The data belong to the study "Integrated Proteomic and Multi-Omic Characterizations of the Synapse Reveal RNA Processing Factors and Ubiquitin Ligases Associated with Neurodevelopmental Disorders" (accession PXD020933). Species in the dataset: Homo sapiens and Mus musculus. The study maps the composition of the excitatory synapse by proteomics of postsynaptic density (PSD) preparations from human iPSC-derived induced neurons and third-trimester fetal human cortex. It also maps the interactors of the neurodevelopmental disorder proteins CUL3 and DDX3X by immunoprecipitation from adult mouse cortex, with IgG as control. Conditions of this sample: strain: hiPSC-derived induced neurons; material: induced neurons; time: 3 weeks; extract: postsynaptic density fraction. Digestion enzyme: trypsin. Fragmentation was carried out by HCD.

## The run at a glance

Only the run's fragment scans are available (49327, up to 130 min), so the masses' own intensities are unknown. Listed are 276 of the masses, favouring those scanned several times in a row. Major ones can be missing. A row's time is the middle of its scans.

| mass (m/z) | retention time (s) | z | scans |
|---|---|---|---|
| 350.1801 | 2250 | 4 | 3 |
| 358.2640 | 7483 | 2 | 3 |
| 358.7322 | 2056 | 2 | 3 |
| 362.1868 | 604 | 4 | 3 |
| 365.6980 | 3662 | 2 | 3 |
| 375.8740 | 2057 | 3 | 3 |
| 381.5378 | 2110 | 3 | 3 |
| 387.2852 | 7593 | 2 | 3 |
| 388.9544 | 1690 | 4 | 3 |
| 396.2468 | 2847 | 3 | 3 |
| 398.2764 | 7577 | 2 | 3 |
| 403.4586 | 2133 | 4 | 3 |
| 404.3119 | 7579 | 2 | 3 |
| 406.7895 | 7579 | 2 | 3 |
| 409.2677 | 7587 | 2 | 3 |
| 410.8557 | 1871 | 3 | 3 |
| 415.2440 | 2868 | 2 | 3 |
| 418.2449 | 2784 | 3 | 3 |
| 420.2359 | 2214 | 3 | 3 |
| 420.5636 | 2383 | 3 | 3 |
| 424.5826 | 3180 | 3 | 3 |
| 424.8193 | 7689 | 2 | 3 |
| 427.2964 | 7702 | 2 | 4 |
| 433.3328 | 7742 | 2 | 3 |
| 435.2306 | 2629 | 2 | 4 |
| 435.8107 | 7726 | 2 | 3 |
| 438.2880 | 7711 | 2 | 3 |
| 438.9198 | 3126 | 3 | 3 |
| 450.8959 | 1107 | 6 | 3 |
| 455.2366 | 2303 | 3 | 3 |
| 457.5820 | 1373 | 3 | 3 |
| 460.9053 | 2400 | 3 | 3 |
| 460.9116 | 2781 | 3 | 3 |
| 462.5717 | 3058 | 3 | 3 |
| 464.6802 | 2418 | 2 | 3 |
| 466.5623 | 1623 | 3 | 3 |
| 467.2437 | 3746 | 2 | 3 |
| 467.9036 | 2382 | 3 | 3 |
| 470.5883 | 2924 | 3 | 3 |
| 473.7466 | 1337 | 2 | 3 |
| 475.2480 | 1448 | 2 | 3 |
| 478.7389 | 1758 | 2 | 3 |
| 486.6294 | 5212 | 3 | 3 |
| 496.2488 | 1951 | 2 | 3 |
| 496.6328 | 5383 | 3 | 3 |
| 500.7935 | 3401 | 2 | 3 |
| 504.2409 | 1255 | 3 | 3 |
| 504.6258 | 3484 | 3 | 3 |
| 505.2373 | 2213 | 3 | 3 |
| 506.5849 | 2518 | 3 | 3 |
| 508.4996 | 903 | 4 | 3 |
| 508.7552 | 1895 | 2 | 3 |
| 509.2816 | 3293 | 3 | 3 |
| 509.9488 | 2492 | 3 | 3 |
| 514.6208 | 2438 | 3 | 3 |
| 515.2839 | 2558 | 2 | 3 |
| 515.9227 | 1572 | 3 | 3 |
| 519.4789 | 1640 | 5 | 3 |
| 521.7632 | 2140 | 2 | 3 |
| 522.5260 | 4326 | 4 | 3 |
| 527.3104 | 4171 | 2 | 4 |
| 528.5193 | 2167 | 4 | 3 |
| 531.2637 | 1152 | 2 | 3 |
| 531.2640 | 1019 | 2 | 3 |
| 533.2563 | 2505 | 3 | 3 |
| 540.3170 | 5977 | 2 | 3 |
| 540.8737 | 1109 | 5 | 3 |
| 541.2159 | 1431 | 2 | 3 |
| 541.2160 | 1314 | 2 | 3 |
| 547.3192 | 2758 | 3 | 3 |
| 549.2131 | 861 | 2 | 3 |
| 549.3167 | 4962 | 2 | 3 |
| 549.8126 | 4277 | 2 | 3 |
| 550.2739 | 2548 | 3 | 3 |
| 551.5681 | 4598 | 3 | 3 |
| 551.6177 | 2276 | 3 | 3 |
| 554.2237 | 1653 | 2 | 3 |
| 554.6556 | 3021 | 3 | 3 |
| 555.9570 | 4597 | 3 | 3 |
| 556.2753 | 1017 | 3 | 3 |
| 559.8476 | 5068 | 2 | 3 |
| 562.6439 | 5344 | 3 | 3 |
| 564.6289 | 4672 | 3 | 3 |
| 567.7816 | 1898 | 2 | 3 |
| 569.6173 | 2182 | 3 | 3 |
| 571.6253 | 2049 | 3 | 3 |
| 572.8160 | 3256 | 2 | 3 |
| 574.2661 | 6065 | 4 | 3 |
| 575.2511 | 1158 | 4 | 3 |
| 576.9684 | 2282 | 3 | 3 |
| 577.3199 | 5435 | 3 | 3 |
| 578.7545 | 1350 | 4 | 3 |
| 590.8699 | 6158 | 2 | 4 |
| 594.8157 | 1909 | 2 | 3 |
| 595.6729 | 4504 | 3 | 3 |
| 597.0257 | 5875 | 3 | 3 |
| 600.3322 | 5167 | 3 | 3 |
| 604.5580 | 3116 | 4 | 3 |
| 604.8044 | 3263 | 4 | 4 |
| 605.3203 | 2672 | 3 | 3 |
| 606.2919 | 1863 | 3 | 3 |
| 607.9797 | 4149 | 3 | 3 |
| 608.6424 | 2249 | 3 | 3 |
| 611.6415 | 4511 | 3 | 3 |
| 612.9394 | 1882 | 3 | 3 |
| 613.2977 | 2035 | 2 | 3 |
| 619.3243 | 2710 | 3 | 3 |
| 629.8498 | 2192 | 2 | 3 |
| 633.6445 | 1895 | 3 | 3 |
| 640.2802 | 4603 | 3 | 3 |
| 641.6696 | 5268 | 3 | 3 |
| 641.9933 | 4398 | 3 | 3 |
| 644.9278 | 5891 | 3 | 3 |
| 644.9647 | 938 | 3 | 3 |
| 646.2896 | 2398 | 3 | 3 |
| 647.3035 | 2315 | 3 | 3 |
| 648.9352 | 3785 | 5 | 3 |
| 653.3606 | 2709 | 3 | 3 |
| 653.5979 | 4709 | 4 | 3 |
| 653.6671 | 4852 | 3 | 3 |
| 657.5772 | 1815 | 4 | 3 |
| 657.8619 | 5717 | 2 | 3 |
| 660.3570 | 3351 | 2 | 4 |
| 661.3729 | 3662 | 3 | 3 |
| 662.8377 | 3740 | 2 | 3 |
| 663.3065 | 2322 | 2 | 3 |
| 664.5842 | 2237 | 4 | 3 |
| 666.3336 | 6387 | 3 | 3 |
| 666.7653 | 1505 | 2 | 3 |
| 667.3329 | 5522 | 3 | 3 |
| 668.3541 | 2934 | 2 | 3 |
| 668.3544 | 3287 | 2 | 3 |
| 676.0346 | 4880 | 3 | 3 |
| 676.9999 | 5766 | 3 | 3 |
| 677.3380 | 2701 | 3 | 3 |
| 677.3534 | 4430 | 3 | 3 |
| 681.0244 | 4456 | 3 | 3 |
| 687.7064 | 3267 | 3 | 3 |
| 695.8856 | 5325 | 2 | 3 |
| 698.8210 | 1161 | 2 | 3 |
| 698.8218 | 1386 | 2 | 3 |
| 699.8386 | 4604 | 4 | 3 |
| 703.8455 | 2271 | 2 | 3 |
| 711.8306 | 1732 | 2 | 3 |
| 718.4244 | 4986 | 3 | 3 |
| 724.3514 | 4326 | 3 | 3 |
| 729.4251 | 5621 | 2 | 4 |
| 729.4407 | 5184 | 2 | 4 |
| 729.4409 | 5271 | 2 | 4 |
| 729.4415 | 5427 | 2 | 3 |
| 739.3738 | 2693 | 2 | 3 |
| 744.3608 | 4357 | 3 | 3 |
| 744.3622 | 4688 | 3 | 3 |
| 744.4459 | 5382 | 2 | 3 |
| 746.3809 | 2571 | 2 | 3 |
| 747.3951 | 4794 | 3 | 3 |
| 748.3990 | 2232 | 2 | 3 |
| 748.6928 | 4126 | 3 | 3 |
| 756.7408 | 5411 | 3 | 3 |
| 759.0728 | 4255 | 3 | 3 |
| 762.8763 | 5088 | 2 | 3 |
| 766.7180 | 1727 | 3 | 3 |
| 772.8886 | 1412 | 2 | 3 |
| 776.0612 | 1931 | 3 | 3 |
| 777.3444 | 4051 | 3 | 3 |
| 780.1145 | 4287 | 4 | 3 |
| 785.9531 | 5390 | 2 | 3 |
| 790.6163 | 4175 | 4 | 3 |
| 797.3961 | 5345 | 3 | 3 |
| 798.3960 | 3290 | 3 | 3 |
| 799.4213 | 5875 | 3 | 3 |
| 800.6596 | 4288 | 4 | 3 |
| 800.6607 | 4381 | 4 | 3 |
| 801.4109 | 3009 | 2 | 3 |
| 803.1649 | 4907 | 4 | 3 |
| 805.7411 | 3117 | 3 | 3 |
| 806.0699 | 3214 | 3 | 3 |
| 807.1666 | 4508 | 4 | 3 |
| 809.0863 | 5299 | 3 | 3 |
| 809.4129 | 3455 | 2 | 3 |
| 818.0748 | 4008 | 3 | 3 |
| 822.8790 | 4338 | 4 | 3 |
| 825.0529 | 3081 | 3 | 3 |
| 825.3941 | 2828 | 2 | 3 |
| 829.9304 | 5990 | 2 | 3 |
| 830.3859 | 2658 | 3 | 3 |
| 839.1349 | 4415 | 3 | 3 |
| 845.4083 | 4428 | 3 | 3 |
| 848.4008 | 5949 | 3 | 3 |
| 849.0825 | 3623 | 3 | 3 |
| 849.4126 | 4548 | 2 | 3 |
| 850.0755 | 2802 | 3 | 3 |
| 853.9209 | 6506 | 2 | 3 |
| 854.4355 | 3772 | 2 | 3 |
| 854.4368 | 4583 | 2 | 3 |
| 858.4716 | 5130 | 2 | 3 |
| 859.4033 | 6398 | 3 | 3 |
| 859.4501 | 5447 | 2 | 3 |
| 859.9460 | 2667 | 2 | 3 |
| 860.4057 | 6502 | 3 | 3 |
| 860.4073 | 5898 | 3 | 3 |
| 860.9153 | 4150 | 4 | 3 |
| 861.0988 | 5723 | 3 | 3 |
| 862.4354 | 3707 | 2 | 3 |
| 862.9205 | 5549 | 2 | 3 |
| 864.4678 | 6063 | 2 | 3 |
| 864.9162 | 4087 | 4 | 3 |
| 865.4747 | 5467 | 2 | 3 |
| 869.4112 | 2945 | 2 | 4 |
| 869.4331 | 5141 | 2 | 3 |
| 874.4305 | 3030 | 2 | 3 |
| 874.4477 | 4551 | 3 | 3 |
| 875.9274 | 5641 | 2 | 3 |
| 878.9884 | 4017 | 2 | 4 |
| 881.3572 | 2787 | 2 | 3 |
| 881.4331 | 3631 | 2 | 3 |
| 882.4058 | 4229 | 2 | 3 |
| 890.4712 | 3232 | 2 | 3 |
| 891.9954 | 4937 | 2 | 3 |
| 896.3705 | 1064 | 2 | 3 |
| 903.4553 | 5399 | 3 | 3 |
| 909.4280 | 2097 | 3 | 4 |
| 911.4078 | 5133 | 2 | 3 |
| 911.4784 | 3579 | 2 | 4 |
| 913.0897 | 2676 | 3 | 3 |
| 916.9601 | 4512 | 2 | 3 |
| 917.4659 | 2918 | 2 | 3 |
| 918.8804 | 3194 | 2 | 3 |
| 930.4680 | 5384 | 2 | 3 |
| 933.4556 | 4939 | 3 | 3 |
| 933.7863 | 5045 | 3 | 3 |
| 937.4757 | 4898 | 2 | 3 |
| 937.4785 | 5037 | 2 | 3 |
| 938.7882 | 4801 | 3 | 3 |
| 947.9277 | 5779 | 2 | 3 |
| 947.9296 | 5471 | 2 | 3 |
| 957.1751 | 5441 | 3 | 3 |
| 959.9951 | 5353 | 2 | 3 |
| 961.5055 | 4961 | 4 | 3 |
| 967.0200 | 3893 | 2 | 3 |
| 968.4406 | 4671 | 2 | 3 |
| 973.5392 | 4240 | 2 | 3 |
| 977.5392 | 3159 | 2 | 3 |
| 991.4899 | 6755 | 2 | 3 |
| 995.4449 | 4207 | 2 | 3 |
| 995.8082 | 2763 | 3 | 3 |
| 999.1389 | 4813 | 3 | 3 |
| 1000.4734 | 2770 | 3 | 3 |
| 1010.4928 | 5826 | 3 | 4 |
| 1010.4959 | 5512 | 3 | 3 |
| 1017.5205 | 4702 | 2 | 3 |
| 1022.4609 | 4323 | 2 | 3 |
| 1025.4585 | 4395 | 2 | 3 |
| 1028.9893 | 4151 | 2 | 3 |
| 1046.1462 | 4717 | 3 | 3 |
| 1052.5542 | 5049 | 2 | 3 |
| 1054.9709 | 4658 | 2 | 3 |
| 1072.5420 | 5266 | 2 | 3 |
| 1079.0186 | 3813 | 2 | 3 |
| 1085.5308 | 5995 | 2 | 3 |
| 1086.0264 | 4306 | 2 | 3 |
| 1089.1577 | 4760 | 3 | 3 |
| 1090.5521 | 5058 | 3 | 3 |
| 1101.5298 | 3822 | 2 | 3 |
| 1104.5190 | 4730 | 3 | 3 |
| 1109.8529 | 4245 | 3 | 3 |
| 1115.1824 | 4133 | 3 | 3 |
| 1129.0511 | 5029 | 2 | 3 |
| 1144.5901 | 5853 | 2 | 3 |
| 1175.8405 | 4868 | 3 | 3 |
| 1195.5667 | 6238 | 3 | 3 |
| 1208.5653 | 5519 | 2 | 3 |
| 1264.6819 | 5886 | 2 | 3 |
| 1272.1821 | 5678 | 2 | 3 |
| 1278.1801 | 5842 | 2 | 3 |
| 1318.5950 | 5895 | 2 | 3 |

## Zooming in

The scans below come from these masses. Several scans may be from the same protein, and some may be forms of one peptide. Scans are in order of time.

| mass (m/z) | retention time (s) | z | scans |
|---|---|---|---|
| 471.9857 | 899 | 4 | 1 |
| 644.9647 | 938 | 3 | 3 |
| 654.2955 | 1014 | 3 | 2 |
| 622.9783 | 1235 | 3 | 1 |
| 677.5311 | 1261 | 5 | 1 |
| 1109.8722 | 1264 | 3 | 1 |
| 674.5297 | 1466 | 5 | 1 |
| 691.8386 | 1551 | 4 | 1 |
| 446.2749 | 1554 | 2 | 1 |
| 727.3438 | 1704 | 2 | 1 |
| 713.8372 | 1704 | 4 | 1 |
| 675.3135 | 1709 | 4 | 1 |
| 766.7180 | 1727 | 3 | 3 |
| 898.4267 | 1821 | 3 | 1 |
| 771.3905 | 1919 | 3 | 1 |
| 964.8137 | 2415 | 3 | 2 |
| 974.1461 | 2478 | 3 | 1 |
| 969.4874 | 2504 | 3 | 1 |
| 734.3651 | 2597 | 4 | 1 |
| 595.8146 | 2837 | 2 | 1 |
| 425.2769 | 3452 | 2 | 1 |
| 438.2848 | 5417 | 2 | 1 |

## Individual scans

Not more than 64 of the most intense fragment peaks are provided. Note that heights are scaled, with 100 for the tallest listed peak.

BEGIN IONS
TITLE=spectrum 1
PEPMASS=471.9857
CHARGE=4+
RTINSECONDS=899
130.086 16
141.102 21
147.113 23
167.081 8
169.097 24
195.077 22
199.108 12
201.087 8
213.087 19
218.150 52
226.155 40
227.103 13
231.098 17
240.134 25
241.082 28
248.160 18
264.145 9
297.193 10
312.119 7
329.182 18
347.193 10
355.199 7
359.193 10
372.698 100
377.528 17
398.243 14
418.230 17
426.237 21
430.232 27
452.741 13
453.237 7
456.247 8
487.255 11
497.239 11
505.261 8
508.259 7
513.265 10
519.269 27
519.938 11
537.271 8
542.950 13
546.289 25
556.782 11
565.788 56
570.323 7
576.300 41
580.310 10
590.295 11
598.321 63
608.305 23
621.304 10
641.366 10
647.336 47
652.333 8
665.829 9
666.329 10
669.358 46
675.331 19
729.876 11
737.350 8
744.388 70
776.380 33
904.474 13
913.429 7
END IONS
Marked peaks: y1 (147.113), y2 (218.150), y3 (347.193), y4 (418.230), y6 (546.289), y7 (675.331), y8 (776.380), y9 (904.474), y9++ (452.741), y11++ (565.788), y11+++ (377.528), y13++ (665.829), y14++ (729.876), y15+++ (519.269), y16+++ (542.950), y1-NH3 (130.086), y3-H2O (329.182), y10-H2O++ (508.259), y11-H2O++ (556.782), y12-H2O++ (621.304), b2-H2O (241.082), b3-H2O (312.119), b5-H2O (537.271), b6-H2O (608.305), b7-H2O (737.350), a2 (231.098), internal APK (297.193), internal PEK (355.199), internal EKT (359.193), internal EAPK (426.237), internal PEKT (456.247), internal PKAEPE (652.333), y13++ 13C (666.329)
Matches: {"EEAPKAEPEKTEGAAEAK": "99%"}
Protein: Brain acid soluble protein 1 (BASP1, P80723)

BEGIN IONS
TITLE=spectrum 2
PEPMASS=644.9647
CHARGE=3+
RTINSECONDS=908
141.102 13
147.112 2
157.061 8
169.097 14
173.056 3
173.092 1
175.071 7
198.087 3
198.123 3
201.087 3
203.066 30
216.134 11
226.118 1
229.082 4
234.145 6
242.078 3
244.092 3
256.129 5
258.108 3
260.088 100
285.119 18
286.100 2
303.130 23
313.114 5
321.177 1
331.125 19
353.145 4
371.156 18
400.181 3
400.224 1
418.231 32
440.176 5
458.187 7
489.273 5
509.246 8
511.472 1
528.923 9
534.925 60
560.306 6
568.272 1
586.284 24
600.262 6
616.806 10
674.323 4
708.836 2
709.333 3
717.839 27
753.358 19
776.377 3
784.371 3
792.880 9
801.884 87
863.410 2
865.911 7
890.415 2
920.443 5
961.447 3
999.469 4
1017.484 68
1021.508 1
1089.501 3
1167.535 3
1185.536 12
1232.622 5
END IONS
Marked peaks: y1 (147.112), y2 (234.145), y3 (321.177), y4 (418.231), y6 (560.306), y8 (776.377), y9 (863.410), y11 (1017.484), y11++ (509.246), y13 (1232.622), y13++ (616.806), y14++ (674.323), y15++ (717.839), y16++ (753.358), y17++ (801.884), y19++ (865.911), b2 (203.066), b3 (260.088), b4 (331.125), y2-H2O (216.134), y11-H2O (999.469), y15-H2O++ (708.836), y17-H2O++ (792.880), b3-H2O (242.078), b4-H2O (313.114), a2 (175.071), a4 (303.130), internal AP-CO (141.102), internal AP (169.097), internal DG (173.056), internal EA-CO (173.092), internal EA (201.087), internal GAP (226.118), internal DGA (244.092), internal PAS (256.129), internal PASD (371.156), internal PASDS (458.187), internal PASDSK (586.284)
Matches: {"SDGAPASDSKPGSSEAAPSSK": "99%"}
Protein: Brain acid soluble protein 1 (BASP1, P80723)

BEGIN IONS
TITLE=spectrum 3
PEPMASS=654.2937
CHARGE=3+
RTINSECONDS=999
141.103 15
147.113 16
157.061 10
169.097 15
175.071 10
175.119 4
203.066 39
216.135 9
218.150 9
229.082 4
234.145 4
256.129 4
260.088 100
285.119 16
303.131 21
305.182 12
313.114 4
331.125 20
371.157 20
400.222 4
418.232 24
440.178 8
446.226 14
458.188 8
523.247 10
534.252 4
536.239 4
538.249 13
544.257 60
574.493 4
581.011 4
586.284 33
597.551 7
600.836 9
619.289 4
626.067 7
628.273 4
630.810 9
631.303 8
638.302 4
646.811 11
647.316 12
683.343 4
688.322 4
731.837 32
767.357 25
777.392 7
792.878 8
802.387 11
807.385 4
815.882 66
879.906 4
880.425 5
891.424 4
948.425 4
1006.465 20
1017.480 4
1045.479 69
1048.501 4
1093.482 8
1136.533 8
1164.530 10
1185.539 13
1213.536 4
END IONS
Marked peaks: y1 (147.113), y2 (234.145), y4 (418.232), y10 (948.425), y11 (1045.479), y11++ (523.247), y13++ (630.810), y14++ (688.322), y15++ (731.837), y16++ (767.357), y17++ (815.882), y19++ (879.906), b2 (203.066), b3 (260.088), b4 (331.125), y2-H2O (216.135), y4-H2O (400.222), b4-H2O (313.114), a2 (175.071), a4 (303.131), internal AP-CO (141.103), internal AP (169.097), internal PAS (256.129), internal PASD (371.157), internal PASDS (458.188), internal PASDSK (586.284)
Matches: {"SDGAPASDSKPGS(+27.99)SEAAPSSK": "40%", "SDGAPASDSKPGSS(+27.99)EAAPSSK": "40%", "SDGAPASDSKPGSSEAAPS(+27.99)SK": "10%"}
Positional isomers that this scan does not fully resolve.
Protein: Brain acid soluble protein 1 (BASP1, P80723)

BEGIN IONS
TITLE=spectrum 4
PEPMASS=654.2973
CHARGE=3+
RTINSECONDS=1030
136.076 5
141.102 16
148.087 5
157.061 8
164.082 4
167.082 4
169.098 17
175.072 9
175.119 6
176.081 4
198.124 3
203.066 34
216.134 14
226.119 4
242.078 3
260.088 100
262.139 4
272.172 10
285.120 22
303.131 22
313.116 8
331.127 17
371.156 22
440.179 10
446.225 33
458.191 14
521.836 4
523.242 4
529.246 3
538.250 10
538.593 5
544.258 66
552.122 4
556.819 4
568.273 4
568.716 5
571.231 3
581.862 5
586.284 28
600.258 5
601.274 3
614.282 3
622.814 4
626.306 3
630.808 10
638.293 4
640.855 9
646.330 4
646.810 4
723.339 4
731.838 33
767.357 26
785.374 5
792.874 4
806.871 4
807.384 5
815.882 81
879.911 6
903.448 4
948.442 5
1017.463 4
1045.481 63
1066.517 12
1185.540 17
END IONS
Relative to scan 2, this peptide measures about 28.00 Da heavier. The peaks in common include that scan's b2, b3 and b4. Moved by the same mass, divided by the ion's charge: scan 2's y2 to 262.139, y4 to 446.225, y11 to 1045.481, y11++ to 523.242, y13++ to 630.808.
Marked peaks: y2 (262.139), y4 (446.225), y11 (1045.481), y11++ (523.242), y13++ (630.808), y15++ (731.838), y16++ (767.357), y17++ (815.882), y19++ (879.911), b2 (203.066), b3 (260.088), b4 (331.127), b3-H2O (242.078), b4-H2O (313.116), a2 (175.072), a4 (303.131), internal AP-CO (141.102), internal AP (169.098), internal SK-H2O (198.124), internal SK (216.134), internal GAP (226.119), internal PASD (371.156), internal PASDS (458.191), internal PASDSK (586.284)
Matches: {"SDGAPASDSKPGSSEAAPSS(+27.99)K": "70%", "SDGAPASDSKPGSSEAAPS(+27.99)SK": "20%"}
Positional isomers that this scan does not fully resolve.
Protein: Brain acid soluble protein 1 (BASP1, P80723)

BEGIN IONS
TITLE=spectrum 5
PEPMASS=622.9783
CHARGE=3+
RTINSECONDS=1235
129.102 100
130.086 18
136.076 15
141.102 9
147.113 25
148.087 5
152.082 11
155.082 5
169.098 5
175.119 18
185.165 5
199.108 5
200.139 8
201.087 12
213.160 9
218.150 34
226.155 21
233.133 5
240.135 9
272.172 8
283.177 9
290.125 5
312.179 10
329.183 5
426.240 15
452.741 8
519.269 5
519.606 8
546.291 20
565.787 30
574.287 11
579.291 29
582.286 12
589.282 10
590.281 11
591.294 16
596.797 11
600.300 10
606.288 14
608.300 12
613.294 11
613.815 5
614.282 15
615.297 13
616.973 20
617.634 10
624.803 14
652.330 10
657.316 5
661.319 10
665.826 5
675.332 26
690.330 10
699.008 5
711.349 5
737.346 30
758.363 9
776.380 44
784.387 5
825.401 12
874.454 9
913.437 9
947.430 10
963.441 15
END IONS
Marked peaks: y1 (147.113), y2 (218.150), y6 (546.291), y7 (675.332), y8 (776.380), y9++ (452.741), y11++ (565.787), y13++ (665.826), y15+++ (519.269), b6 (608.300), b7 (737.346), b9 (963.441), b11++ (596.797), b12++ (661.319), y1-H2O (129.102), y1-NH3 (130.086), y2-H2O (200.139), y3-H2O (329.183), y7-H2O (657.316), y8-H2O (758.363), parent-H2O+++ (616.973), internal PKAEPE (652.330), y15+++ 13C (519.606)
Matches: {"EE(-18.01)APKAEPEKTEGAAEAK": "40%", "E(-18.01)EAPKAEPEKTEGAAEAK": "40%", "EEAPKAE(-18.01)PEKTEGAAEAK": "10%"}
Positional isomers that this scan does not fully resolve.
Protein: Brain acid soluble protein 1 (BASP1, P80723)

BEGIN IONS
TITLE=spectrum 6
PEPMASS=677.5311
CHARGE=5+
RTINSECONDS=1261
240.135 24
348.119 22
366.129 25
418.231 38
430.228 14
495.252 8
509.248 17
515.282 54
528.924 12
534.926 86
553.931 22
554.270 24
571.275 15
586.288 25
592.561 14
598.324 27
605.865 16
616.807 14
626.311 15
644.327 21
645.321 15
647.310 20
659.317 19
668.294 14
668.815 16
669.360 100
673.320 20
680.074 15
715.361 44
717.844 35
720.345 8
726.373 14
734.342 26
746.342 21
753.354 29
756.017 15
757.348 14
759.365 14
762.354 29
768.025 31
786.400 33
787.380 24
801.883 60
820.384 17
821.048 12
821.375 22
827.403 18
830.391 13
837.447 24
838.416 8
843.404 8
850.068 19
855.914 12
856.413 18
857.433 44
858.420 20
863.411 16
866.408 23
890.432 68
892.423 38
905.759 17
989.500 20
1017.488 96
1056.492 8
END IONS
Marked peaks: y4 (418.231), y9 (863.411), y11 (1017.488), y11++ (509.248), y13++ (616.807), y15++ (717.844), y16++ (753.354), y17++ (801.883), y17+++ (534.926), y28+++ (905.759), b4 (430.228), b6 (598.324), b7 (669.360), b9 (837.447), b14++ (726.373), b16++ (827.403), b17++ (855.914), y8-NH3 (759.365), internal APA (240.135), b17++ 13C (856.413)
Matches: {"KTEAPAAPAAQETK(+57.02)SDGAPASDSKPGSSEAAPSSK": "30%"}
Protein: Brain acid soluble protein 1 (BASP1, P80723), if the peptide is right

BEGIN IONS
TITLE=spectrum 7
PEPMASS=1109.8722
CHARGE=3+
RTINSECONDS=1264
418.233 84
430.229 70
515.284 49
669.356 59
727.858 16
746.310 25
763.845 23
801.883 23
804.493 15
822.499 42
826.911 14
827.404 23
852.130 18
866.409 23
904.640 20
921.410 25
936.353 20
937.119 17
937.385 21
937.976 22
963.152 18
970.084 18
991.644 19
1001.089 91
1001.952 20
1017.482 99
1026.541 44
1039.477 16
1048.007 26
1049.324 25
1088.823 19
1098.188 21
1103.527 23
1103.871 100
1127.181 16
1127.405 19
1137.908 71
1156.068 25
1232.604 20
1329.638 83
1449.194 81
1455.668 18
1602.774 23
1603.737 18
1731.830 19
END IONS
Marked peaks: y4 (418.233), y11 (1017.482), y13 (1232.604), y17 (1602.774), y17++ (801.883), y28++ (1329.638), y31++ (1449.194), b4 (430.229), b7 (669.356), b17++ (827.404), b22++ (1048.007), b20-H2O++ (937.976), b22-NH3++ (1039.477), parent-H2O+++ (1103.527), parent-NH3+++ (1103.871)
Matches: {"KTEAPAAPAAQETKSDGAPASDSKPGSSEAAPSSK as its M+1 isotope": "60%"}
Protein: Brain acid soluble protein 1 (BASP1, P80723), if the peptide is right

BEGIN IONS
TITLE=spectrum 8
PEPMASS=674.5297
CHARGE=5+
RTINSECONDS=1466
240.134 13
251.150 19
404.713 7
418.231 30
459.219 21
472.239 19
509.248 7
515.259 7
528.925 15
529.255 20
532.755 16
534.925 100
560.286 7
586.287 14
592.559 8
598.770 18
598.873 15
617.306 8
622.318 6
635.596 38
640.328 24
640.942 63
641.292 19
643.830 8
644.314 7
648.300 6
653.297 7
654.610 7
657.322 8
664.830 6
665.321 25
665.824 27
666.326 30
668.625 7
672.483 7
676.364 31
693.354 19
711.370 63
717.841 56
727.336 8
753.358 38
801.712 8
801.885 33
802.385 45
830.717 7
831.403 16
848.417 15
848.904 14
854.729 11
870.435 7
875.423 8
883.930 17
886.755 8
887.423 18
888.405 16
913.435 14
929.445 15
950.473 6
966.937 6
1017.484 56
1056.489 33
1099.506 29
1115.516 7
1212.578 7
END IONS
Marked peaks: y4 (418.231), y11 (1017.484), y11++ (509.248), y15++ (717.841), y16++ (753.358), y17++ (801.885), y17+++ (534.925), y21++ (966.937), y26+++ (830.717), y28+++ (886.755), b4 (472.239), b6 (640.328), b7 (711.370), b8++ (404.713), b17++ (848.417), b18++ (883.930), y14-H2O++ (665.321), b6-H2O (622.318), b7-H2O (693.354), b18-NH3++ (875.423), internal APA (240.134), internal PASDSK (586.287), y14-H2O++ 13C (665.824), y14-H2O++ 13C2 (666.326), y17++ 13C (802.385)
Matches: {"(+42.01)-KTEAPAAPAAQETKSDGAPASDSKPGSSEAAPSSK": "35%"}
Protein: Brain acid soluble protein 1 (BASP1, P80723), if the peptide is right

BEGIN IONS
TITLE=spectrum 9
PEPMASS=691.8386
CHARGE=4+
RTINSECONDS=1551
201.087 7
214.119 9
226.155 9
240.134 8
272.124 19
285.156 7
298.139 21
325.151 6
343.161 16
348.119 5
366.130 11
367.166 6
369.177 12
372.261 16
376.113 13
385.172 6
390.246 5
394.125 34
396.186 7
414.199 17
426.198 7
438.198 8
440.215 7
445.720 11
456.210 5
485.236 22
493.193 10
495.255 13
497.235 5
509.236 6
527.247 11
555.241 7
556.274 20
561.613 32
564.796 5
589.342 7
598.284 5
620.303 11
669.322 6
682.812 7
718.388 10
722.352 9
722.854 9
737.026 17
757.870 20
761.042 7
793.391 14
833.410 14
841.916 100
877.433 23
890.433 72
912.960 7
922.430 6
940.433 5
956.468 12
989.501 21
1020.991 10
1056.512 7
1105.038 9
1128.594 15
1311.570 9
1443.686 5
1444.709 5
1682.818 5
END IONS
Marked peaks: y3 (372.261), y10 (1128.594), y10++ (564.796), y13 (1443.686), y13++ (722.352), y14++ (757.870), y15++ (793.391), y16 (1682.818), y16++ (841.916), y16+++ (561.613), y17++ (877.433), y18++ (912.960), y19++ (956.468), y20++ (1020.991), y21++ (1056.512), y22++ (1105.038), y22+++ (737.026), b3 (272.124), b4 (343.161), b5 (414.199), b6 (485.236), b7 (556.274), b11 (940.433), y16-NH3++ (833.410), b4-H2O (325.151), b5-H2O (396.186), b11-H2O (922.430), internal AE (201.087), internal AAA (214.119), internal PK (226.155), internal AAP (240.134), internal AAAA (285.156), internal PAE (298.139), internal APAE (369.177), internal PAES (385.172), internal PAAGE (426.198), internal PAESA (456.210), internal PAESAA (527.247), internal PAAGEE (555.241), y13++ 13C (722.854)
Matches: {"AAEAAAAPAESAAPAAGEEPSKEEGEPKK": "99%"}
Protein: Brain acid soluble protein 1 (BASP1, P80723)

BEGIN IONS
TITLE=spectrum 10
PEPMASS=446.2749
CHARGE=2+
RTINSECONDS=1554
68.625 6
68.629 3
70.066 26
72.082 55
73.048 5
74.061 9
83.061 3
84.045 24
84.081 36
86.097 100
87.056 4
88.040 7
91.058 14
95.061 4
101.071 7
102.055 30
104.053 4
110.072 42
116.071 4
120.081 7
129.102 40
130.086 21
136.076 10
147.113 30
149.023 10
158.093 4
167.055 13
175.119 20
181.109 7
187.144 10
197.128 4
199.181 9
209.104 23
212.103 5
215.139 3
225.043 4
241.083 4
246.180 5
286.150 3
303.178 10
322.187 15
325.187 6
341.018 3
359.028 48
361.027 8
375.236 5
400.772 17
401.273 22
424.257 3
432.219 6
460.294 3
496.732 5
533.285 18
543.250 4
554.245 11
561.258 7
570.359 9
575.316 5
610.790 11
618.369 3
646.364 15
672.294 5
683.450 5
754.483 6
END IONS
Marked peaks: y1 (147.113), y2 (246.180), y5 (570.359), y6 (683.450), y7 (754.483), b2 (209.104), b3 (322.187), b5 (533.285), b6 (646.364), y1-H2O (129.102), y1-NH3 (130.086), a2 (181.109), a6 (618.369), internal PN (212.103), internal IPN (325.187), internal PNLV (424.257), P immonium (70.066), V immonium (72.082), K-NH3 immonium (84.081), L/I immonium (86.097), N immonium (87.056), H immonium (110.072)
Matches: {"HAIPNLVK": "99%"}
Protein: Catenin delta-1 (CTNND1, O60716)

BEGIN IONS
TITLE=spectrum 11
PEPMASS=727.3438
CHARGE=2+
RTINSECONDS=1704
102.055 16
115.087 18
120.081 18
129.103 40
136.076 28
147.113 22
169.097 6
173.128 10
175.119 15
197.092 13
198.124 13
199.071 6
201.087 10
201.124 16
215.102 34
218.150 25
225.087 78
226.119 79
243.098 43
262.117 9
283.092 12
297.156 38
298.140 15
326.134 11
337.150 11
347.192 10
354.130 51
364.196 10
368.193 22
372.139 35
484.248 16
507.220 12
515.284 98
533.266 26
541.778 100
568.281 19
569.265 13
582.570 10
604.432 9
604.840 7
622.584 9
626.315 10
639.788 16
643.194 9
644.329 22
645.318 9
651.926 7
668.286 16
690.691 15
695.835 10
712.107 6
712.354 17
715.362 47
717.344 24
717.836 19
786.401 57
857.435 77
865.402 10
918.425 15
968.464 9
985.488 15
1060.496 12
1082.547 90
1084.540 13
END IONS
Marked peaks: y1 (147.113), y2 (218.150), y3 (347.192), y5 (515.284), y6 (644.329), y7 (715.362), y8 (786.401), y9 (857.435), y10 (985.488), y11 (1082.547), y11++ (541.778), b2 (243.098), b3 (372.139), b6 (668.286), y1-H2O (129.103), y2-NH3 (201.124), y6-H2O (626.315), y10-NH3 (968.464), y10-H2O++ (484.248), y11-NH3++ (533.266), b2-H2O (225.087), b3-H2O (354.130), a2 (215.102), internal PA (169.097), internal PQ-CO (198.124), internal AE (201.087), internal PQ (226.119), internal PQA (297.156), internal AEP (298.140), internal PQAA (368.193), E immonium (102.055)
Matches: {"(+26.02)-ESEPQAAAEPAEAK": "90%"}
Protein: Brain acid soluble protein 1 (BASP1, P80723)

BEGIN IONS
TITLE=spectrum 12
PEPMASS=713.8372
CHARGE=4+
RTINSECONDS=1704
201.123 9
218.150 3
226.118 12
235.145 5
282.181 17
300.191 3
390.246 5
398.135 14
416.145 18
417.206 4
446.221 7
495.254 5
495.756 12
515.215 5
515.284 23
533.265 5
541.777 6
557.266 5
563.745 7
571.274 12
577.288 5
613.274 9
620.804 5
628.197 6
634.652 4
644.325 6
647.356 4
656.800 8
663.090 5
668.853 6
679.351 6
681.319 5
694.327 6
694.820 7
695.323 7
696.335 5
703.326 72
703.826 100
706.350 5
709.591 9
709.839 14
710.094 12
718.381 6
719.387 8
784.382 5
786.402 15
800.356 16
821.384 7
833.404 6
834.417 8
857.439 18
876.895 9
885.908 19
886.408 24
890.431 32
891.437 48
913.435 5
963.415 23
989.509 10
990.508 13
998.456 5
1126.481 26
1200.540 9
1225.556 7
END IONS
Marked peaks: nothing assigned
Matches: unknown

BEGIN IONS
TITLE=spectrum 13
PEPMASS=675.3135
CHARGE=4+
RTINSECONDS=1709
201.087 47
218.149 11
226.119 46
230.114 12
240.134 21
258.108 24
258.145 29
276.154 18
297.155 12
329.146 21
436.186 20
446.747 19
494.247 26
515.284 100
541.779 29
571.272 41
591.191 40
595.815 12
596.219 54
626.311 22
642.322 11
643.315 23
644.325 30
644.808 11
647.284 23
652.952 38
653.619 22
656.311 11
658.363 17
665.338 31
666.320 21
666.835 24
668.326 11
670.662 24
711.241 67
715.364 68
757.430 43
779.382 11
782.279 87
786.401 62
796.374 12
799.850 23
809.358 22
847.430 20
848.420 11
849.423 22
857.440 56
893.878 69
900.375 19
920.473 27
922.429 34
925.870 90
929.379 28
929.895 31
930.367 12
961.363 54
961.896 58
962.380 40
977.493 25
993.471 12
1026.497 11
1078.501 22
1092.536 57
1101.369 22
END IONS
Relative to scan 11, the neutral mass is about 1244.55 Da heavier. Recurring here: scan 11's y2, y5, y6, y7, y8, y9 and y11++.
Marked peaks: y2 (218.149), y5 (515.284), y5++ (258.145), y6 (644.325), y7 (715.364), y8 (786.401), y9 (857.440), y11++ (541.779), b2 (201.087), b3 (258.108), b4 (329.146), y6-H2O (626.311), b16-H2O++ (799.850), a3 (230.114), internal PQA (297.155), internal PKESE (571.272), internal PKESEP (668.326)
Matches: {"AEGAATEEEGTPKESEPQAAAEPAEAK": "90%"}
Protein: Brain acid soluble protein 1 (BASP1, P80723)

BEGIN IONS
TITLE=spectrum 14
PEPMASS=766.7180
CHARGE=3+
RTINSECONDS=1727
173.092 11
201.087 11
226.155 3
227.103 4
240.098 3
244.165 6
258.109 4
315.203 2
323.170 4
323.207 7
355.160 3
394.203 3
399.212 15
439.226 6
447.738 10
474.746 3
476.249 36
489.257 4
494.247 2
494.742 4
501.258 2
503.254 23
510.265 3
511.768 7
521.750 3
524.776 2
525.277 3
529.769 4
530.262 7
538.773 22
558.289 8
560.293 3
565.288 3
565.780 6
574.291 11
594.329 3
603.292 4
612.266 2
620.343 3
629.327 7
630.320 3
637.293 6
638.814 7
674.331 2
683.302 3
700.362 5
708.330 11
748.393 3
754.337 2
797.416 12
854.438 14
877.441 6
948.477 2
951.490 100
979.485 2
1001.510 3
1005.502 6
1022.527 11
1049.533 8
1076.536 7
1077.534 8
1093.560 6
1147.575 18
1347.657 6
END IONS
Marked peaks: y2 (244.165), y3 (315.203), y6 (558.289), y7 (629.327), y8 (700.362), y9 (797.416), y9++ (399.212), y10 (854.438), y11 (951.490), y11++ (476.249), y12 (1022.527), y12++ (511.768), y13 (1093.560), y22++ (1049.533), b2 (201.087), b6 (594.329), b9 (948.477), b9++ (474.746), b11++ (603.292), b12++ (638.814), b13 (1347.657), b13++ (674.331), y2-H2O (226.155), y12-NH3 (1005.502), y12-NH3++ (503.254), y13-NH3++ (538.773), b10-H2O++ (530.262), a2 (173.092), internal EP (227.103), internal EQ-H2O (240.098), internal EQ (258.109), internal APGP (323.170), internal PPK (323.207), internal PEQ (355.160), internal PEQEQ (612.266), internal PPKAPE (620.343), internal PEQEQA (683.302)
Matches: {"AEPPKAPEQEQAAPGPAAGGEAPK": "98%"}
Protein: Brain acid soluble protein 1 (BASP1, P80723)

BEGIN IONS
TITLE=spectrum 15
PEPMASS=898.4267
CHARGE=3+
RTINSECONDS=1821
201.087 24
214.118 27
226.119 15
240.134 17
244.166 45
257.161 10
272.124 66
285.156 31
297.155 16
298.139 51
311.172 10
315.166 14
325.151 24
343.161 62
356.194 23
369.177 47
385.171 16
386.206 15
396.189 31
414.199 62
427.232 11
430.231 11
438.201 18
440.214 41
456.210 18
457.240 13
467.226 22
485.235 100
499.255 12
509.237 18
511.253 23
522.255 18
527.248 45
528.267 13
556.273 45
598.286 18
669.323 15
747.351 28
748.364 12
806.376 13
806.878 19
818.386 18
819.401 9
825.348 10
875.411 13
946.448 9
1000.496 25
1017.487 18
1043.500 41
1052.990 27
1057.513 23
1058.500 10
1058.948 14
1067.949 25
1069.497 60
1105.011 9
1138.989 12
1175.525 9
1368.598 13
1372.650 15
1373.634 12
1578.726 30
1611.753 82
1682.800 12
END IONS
Marked peaks: y2 (244.166), y4 (430.231), y9 (1057.513), y15 (1611.753), y15++ (806.376), y16 (1682.800), y21++ (1069.497), y22++ (1105.011), b3 (272.124), b4 (343.161), b5 (414.199), b6 (485.235), b7 (556.273), b4-H2O (325.151), b5-H2O (396.189), b6-H2O (467.226), a4 (315.166), a5 (386.206), a6 (457.240), internal AE (201.087), internal AAA (214.118), internal AAP (240.134), internal AAAA (285.156), internal PAAG (297.155), internal PAE (298.139), internal AAAP (311.172), internal APAE (369.177), internal PAES (385.171), internal PAESA (456.210), internal EPSK(+57.02) (499.255), internal PAESAA (527.248), y15++ 13C (806.878)
Matches: {"AAEAAAAPAESAAPAAGEEPSK(+57.02)EEGEPK": "25%", "AAEAAAAPAESAAPAAGEEPSKEE(+57.02)GEPK": "5%"}
Positional isomers that this scan does not fully resolve.
Protein: Brain acid soluble protein 1 (BASP1, P80723), if the peptide is right

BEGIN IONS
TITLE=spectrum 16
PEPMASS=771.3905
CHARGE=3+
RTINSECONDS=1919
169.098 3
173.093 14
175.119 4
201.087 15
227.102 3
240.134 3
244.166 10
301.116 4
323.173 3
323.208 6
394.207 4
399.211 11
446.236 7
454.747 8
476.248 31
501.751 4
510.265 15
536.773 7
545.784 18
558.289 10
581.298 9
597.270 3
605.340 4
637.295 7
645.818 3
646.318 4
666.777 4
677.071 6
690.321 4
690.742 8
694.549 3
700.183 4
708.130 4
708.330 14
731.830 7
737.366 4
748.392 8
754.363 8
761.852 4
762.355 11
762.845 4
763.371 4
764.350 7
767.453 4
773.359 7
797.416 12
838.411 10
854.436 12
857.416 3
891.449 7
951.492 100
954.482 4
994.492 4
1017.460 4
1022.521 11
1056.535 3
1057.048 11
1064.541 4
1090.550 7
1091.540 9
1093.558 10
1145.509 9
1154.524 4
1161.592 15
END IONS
Marked peaks: y2 (244.166), y6 (558.289), y9 (797.416), y9++ (399.211), y10 (854.436), y11 (951.492), y11++ (476.248), y12 (1022.521), y13 (1093.558), y22++ (1056.535), b2 (201.087), b10 (1091.540), b12++ (645.818), a2 (173.093), internal AP (169.098), internal EP (227.102), internal AAP (240.134), internal APGP (323.173), internal PPK (323.208), internal PGPAA (394.207), b12++ 13C (646.318)
Matches: {"AEPPKAPEQE(+14.02)QAAPGPAAGGEAPK": "15%", "AEPPKAPE(+14.02)QEQAAPGPAAGGEAPK": "15%", "AEPPK(+14.02)APEQEQAAPGPAAGGEAPK": "5%"}
Positional isomers that this scan does not fully resolve.
Protein: Brain acid soluble protein 1 (BASP1, P80723), if the peptide is right

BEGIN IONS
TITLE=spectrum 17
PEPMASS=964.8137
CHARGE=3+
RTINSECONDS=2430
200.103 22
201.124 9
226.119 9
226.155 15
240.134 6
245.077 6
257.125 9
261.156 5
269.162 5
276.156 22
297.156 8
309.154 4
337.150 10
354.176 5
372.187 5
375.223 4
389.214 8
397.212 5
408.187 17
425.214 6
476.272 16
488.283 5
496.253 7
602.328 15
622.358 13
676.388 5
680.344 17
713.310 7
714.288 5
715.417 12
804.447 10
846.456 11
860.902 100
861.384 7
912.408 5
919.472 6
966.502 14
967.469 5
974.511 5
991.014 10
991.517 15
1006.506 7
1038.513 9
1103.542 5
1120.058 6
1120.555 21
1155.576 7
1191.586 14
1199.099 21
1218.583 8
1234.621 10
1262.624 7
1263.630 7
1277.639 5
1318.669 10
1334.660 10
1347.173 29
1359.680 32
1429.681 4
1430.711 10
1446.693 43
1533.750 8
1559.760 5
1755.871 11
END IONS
Marked peaks: y2 (276.156), y3 (375.223), y4 (476.272), y6 (676.388), y7 (804.447), y8 (919.472), y9 (1006.506), y10 (1120.555), y11 (1191.586), y12 (1262.624), y13 (1359.680), y13++ (680.344), y14 (1430.711), y15 (1559.760), y17 (1755.871), y19++ (991.014), y21++ (1120.058), y22++ (1155.576), y23++ (1199.099), y26++ (1318.669), y27++ (1347.173), b2 (200.103), b3 (257.125), b4 (354.176), b5 (425.214), b6 (496.253), b10 (912.408), b13 (1234.621), b16 (1533.750), b4-NH3 (337.150), b5-NH3 (408.187), internal TV (201.124), internal GPA (226.119), internal PK (226.155), internal PAA (240.134), internal GPAA (297.156), internal PVEA (397.212), internal PKPVEA (622.358), y19++ 13C (991.517), y12 13C (1263.630)
Matches: {"AQGPAASAEEPKPVEAPAANSDQTVTVKE": "99%"}
Protein: Brain acid soluble protein 1 (BASP1, P80723)

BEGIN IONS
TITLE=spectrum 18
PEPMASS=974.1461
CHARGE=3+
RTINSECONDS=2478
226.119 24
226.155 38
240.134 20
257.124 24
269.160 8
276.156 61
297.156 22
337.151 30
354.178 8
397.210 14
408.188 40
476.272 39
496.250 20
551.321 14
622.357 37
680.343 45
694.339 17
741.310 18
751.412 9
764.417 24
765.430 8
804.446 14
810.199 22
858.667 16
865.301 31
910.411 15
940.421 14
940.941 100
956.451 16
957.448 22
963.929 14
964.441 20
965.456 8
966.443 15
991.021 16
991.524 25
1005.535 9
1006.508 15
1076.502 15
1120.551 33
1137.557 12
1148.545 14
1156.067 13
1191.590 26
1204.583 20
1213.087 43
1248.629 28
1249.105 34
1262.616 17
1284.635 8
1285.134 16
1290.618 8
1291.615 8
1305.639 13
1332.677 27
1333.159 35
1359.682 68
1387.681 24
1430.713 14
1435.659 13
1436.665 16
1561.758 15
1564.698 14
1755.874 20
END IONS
Relative to scan 17, the neutral mass is about 28.00 Da heavier. Recurring here: that scan's y9, y10, y11, y13, y13++, y14, y17 and y19++. Shifted by that mass, divided by the ion's charge: scan 17's b13 to 1262.616, b16 to 1561.758, y23++ to 1213.087, y26++ to 1332.677.
Marked peaks: y2 (276.156), y4 (476.272), y7 (804.446), y9 (1006.508), y10 (1120.551), y11 (1191.590), y13 (1359.682), y13++ (680.343), y14 (1430.713), y17 (1755.874), y19++ (991.021), y23++ (1213.087), y24++ (1248.629), y26++ (1332.677), b3 (257.124), b4 (354.178), b6 (496.250), b13 (1262.616), b16 (1561.758), y23-NH3++ (1204.583), b4-NH3 (337.151), b5-NH3 (408.188), internal GPA (226.119), internal PK (226.155), internal PAA (240.134), internal GPAA (297.156), internal PVEA (397.210), internal PKPVE (551.321), internal PKPVEA (622.357), y19++ 13C (991.524)
Matches: {"AQGPAAS(+27.99)AEEPKPVEAPAANSDQTVTVKE": "85%"}
Protein: Brain acid soluble protein 1 (BASP1, P80723)

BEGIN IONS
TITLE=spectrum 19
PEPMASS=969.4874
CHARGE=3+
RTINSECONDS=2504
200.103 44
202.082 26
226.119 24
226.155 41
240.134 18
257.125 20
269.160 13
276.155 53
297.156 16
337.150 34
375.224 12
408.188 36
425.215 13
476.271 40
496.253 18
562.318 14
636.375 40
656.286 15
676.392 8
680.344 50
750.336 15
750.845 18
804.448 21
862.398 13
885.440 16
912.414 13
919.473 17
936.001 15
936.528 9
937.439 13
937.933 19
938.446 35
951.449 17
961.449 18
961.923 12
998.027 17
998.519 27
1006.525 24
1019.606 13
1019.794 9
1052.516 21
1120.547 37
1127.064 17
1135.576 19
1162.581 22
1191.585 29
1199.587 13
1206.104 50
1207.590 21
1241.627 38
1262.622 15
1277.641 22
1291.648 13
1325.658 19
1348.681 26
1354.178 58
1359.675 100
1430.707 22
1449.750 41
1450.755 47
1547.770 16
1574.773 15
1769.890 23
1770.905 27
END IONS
Against scan 17, this peptide measures about 14.02 Da heavier. The peaks in common include that scan's y7, y8, y10, y11, y12, y13, y13++ and y14. Moved by the same mass, divided by the ion's charge: scan 17's b16 to 1547.770, y17 to 1769.890, y19++ to 998.027, y21++ to 1127.064, y22++ to 1162.581.
Marked peaks: y2 (276.155), y3 (375.224), y4 (476.271), y6 (676.392), y7 (804.448), y8 (919.473), y10 (1120.547), y11 (1191.585), y12 (1262.622), y13 (1359.675), y13++ (680.344), y14 (1430.707), y17 (1769.890), y17++ (885.440), y19++ (998.027), y21++ (1127.064), y22++ (1162.581), y23++ (1206.104), y24++ (1241.627), y26++ (1325.658), y27++ (1354.178), b2 (200.103), b3 (257.125), b5 (425.215), b6 (496.253), b10 (912.414), b16 (1547.770), b4-NH3 (337.150), b5-NH3 (408.188), b25-NH3++ (1207.590), internal NS (202.082), internal GPA (226.119), internal PK (226.155), internal PAA (240.134), internal GPAA (297.156), internal PKPVE(+14.02)A (636.375), y19++ 13C (998.519), y17 13C (1770.905)
Matches: {"AQGPAASAEEPKPVE(+14.02)APAANSDQTVTVKE": "85%"}
Protein: Brain acid soluble protein 1 (BASP1, P80723)

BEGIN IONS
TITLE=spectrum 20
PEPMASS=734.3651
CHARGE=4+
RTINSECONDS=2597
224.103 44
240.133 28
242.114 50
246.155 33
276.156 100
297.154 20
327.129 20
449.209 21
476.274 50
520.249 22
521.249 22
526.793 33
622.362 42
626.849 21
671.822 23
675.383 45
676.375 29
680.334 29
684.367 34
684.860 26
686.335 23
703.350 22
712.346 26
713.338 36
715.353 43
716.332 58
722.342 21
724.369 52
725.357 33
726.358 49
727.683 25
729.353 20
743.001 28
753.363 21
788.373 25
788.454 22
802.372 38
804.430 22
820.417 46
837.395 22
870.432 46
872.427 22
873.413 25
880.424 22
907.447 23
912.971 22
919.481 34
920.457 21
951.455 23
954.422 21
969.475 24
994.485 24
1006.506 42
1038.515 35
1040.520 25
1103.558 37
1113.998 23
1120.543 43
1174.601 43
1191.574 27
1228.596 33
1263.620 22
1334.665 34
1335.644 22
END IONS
Marked peaks: nothing assigned
Matches: none found

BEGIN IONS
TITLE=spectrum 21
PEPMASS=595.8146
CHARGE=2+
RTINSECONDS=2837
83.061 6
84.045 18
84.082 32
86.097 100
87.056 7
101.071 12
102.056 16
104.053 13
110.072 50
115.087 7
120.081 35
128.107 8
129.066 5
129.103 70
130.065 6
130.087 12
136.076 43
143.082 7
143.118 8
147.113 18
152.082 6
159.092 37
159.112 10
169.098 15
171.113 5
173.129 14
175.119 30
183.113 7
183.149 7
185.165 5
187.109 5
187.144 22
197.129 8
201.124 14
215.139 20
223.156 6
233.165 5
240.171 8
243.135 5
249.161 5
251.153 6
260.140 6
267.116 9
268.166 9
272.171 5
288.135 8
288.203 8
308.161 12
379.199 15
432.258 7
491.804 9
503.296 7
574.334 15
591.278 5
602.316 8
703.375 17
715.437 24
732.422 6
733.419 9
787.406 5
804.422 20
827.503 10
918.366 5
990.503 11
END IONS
Marked peaks: y1 (175.119), y2 (288.203), y4 (432.258), y5 (503.296), y6 (574.334), y7 (703.375), y8 (804.422), y9 (990.503), b2 (201.124), b2-H2O (183.113), a2 (173.129), E-H2O immonium (84.045), L/I immonium (86.097), E immonium (102.056), W immonium (159.092)
Matches: {"VTWTEAAGSIR": "99%"}
Protein: Quinone oxidoreductase-like protein 1 (CRYZL1, O95825)

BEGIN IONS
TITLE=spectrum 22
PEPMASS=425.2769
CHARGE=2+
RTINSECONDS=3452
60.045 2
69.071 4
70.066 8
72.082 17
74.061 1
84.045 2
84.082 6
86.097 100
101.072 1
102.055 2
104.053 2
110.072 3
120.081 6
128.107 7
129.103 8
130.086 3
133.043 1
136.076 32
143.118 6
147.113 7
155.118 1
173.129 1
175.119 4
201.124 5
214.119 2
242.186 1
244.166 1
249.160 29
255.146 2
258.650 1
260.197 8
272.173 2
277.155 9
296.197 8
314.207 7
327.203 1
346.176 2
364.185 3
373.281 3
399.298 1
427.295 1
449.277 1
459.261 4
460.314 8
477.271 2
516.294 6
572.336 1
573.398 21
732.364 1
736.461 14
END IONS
Marked peaks: y1 (147.113), y2 (260.197), y3 (373.281), y4 (460.314), y5 (573.398), y6 (736.461), b2 (277.155), b4 (477.271), y1-H2O (129.103), y1-NH3 (130.086), y2-H2O (242.186), b4-H2O (459.261), a2 (249.160), a4 (449.277), internal IS-CO (173.129), internal IS (201.124), internal ISL-H2O (296.197), internal ISL (314.207), internal YIS-H2O (346.176), internal YIS (364.185), internal ISLL (427.295), S immonium (60.045), K-NH3 immonium (84.082), L/I immonium (86.097), Y immonium (136.076)
Matches: {"IYISLLK": "99%"}
Protein: Catenin delta-1 (CTNND1, O60716)

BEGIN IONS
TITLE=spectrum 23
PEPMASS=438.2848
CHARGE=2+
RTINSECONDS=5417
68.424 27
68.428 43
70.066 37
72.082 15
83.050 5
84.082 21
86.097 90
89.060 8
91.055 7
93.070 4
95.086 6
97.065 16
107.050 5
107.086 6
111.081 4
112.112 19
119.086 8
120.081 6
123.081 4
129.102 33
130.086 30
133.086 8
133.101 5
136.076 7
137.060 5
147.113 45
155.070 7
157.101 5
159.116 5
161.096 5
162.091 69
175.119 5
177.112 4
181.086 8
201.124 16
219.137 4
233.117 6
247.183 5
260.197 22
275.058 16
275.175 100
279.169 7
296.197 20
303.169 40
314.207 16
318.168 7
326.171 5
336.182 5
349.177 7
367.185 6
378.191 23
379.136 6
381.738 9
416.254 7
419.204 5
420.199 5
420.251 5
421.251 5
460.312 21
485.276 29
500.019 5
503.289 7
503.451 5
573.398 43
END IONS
Relative to scan 22, the neutral mass is about 26.02 Da heavier. The peaks in common include that scan's y1, y2, y4 and y5. Shifted by that mass: scan 22's b2 to 303.169, b4 to 503.289.
Marked peaks: y1 (147.113), y2 (260.197), y4 (460.312), y5 (573.398), b2 (303.169), b3 (416.254), b4 (503.289), y1-H2O (129.102), y1-NH3 (130.086), b4-H2O (485.276), a1 (112.112), a2 (275.175), internal IS (201.124), internal ISL-H2O (296.197), internal ISL (314.207), K-NH3 immonium (84.082), L/I immonium (86.097), Y immonium (136.076)
Matches: {"(+26.02)-IYISLLK": "85%"}
Protein: Catenin delta-1 (CTNND1, O60716)

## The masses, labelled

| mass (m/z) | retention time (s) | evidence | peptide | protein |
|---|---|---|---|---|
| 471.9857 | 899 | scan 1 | EEAPKAEPEKTEGAAEAK | BASP1 |
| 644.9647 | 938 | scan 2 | SDGAPASDSKPGSSEAAPSSK | BASP1 |
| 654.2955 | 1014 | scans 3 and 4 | SDGAPASDSKPGSSEAAPSS(+27.99)K (site uncertain) | BASP1 |
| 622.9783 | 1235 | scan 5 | EE(-18.01)APKAEPEKTEGAAEAK (site uncertain) | BASP1 |
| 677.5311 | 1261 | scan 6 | KTEAPAAPAAQETK(+57.02)SDGAPASDSKPGSSEAAPSSK (only a guess) | BASP1, if the peptide is right |
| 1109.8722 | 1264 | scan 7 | KTEAPAAPAAQETKSDGAPASDSKPGSSEAAPSSK as its M+1 isotope (uncertain) | BASP1, if the peptide is right |
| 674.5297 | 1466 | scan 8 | (+42.01)-KTEAPAAPAAQETKSDGAPASDSKPGSSEAAPSSK (only a guess) | BASP1, if the peptide is right |
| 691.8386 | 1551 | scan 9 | AAEAAAAPAESAAPAAGEEPSKEEGEPKK | BASP1 |
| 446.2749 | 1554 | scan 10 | HAIPNLVK | CTNND1 |
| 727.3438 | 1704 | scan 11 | (+26.02)-ESEPQAAAEPAEAK | BASP1 |
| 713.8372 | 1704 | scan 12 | unassigned | - |
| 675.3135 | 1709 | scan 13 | AEGAATEEEGTPKESEPQAAAEPAEAK | BASP1 |
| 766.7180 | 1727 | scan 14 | AEPPKAPEQEQAAPGPAAGGEAPK | BASP1 |
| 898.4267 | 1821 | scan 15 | AAEAAAAPAESAAPAAGEEPSK(+57.02)EEGEPK (only a guess) | BASP1, if the peptide is right |
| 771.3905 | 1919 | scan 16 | AEPPKAPEQE(+14.02)QAAPGPAAGGEAPK (only a guess) | BASP1, if the peptide is right |
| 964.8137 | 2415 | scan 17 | AQGPAASAEEPKPVEAPAANSDQTVTVKE | BASP1 |
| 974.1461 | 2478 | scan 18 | AQGPAAS(+27.99)AEEPKPVEAPAANSDQTVTVKE | BASP1 |
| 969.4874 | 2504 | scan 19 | AQGPAASAEEPKPVE(+14.02)APAANSDQTVTVKE | BASP1 |
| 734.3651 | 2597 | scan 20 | unassigned | - |
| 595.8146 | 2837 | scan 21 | VTWTEAAGSIR | CRYZL1 |
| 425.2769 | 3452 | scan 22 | IYISLLK | CTNND1 |
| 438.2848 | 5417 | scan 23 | (+26.02)-IYISLLK | CTNND1 |

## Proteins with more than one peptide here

- Scans 1, 2, 3, 4, 5, 9, 11, 13, 14, 17, 18 and 19: 7 peptides of Brain acid soluble protein 1 (BASP1, P80723). These scans cover residues 26-52, 80-150, 164-184 and 199-227 of its 227 residues. Scans 6, 7, 8, 15 and 16 may belong here too.
- Scans 10, 22 and 23: 2 peptides of Catenin delta-1 (CTNND1, O60716). These scans cover residues 667-673 and 750-757 of its 968 residues.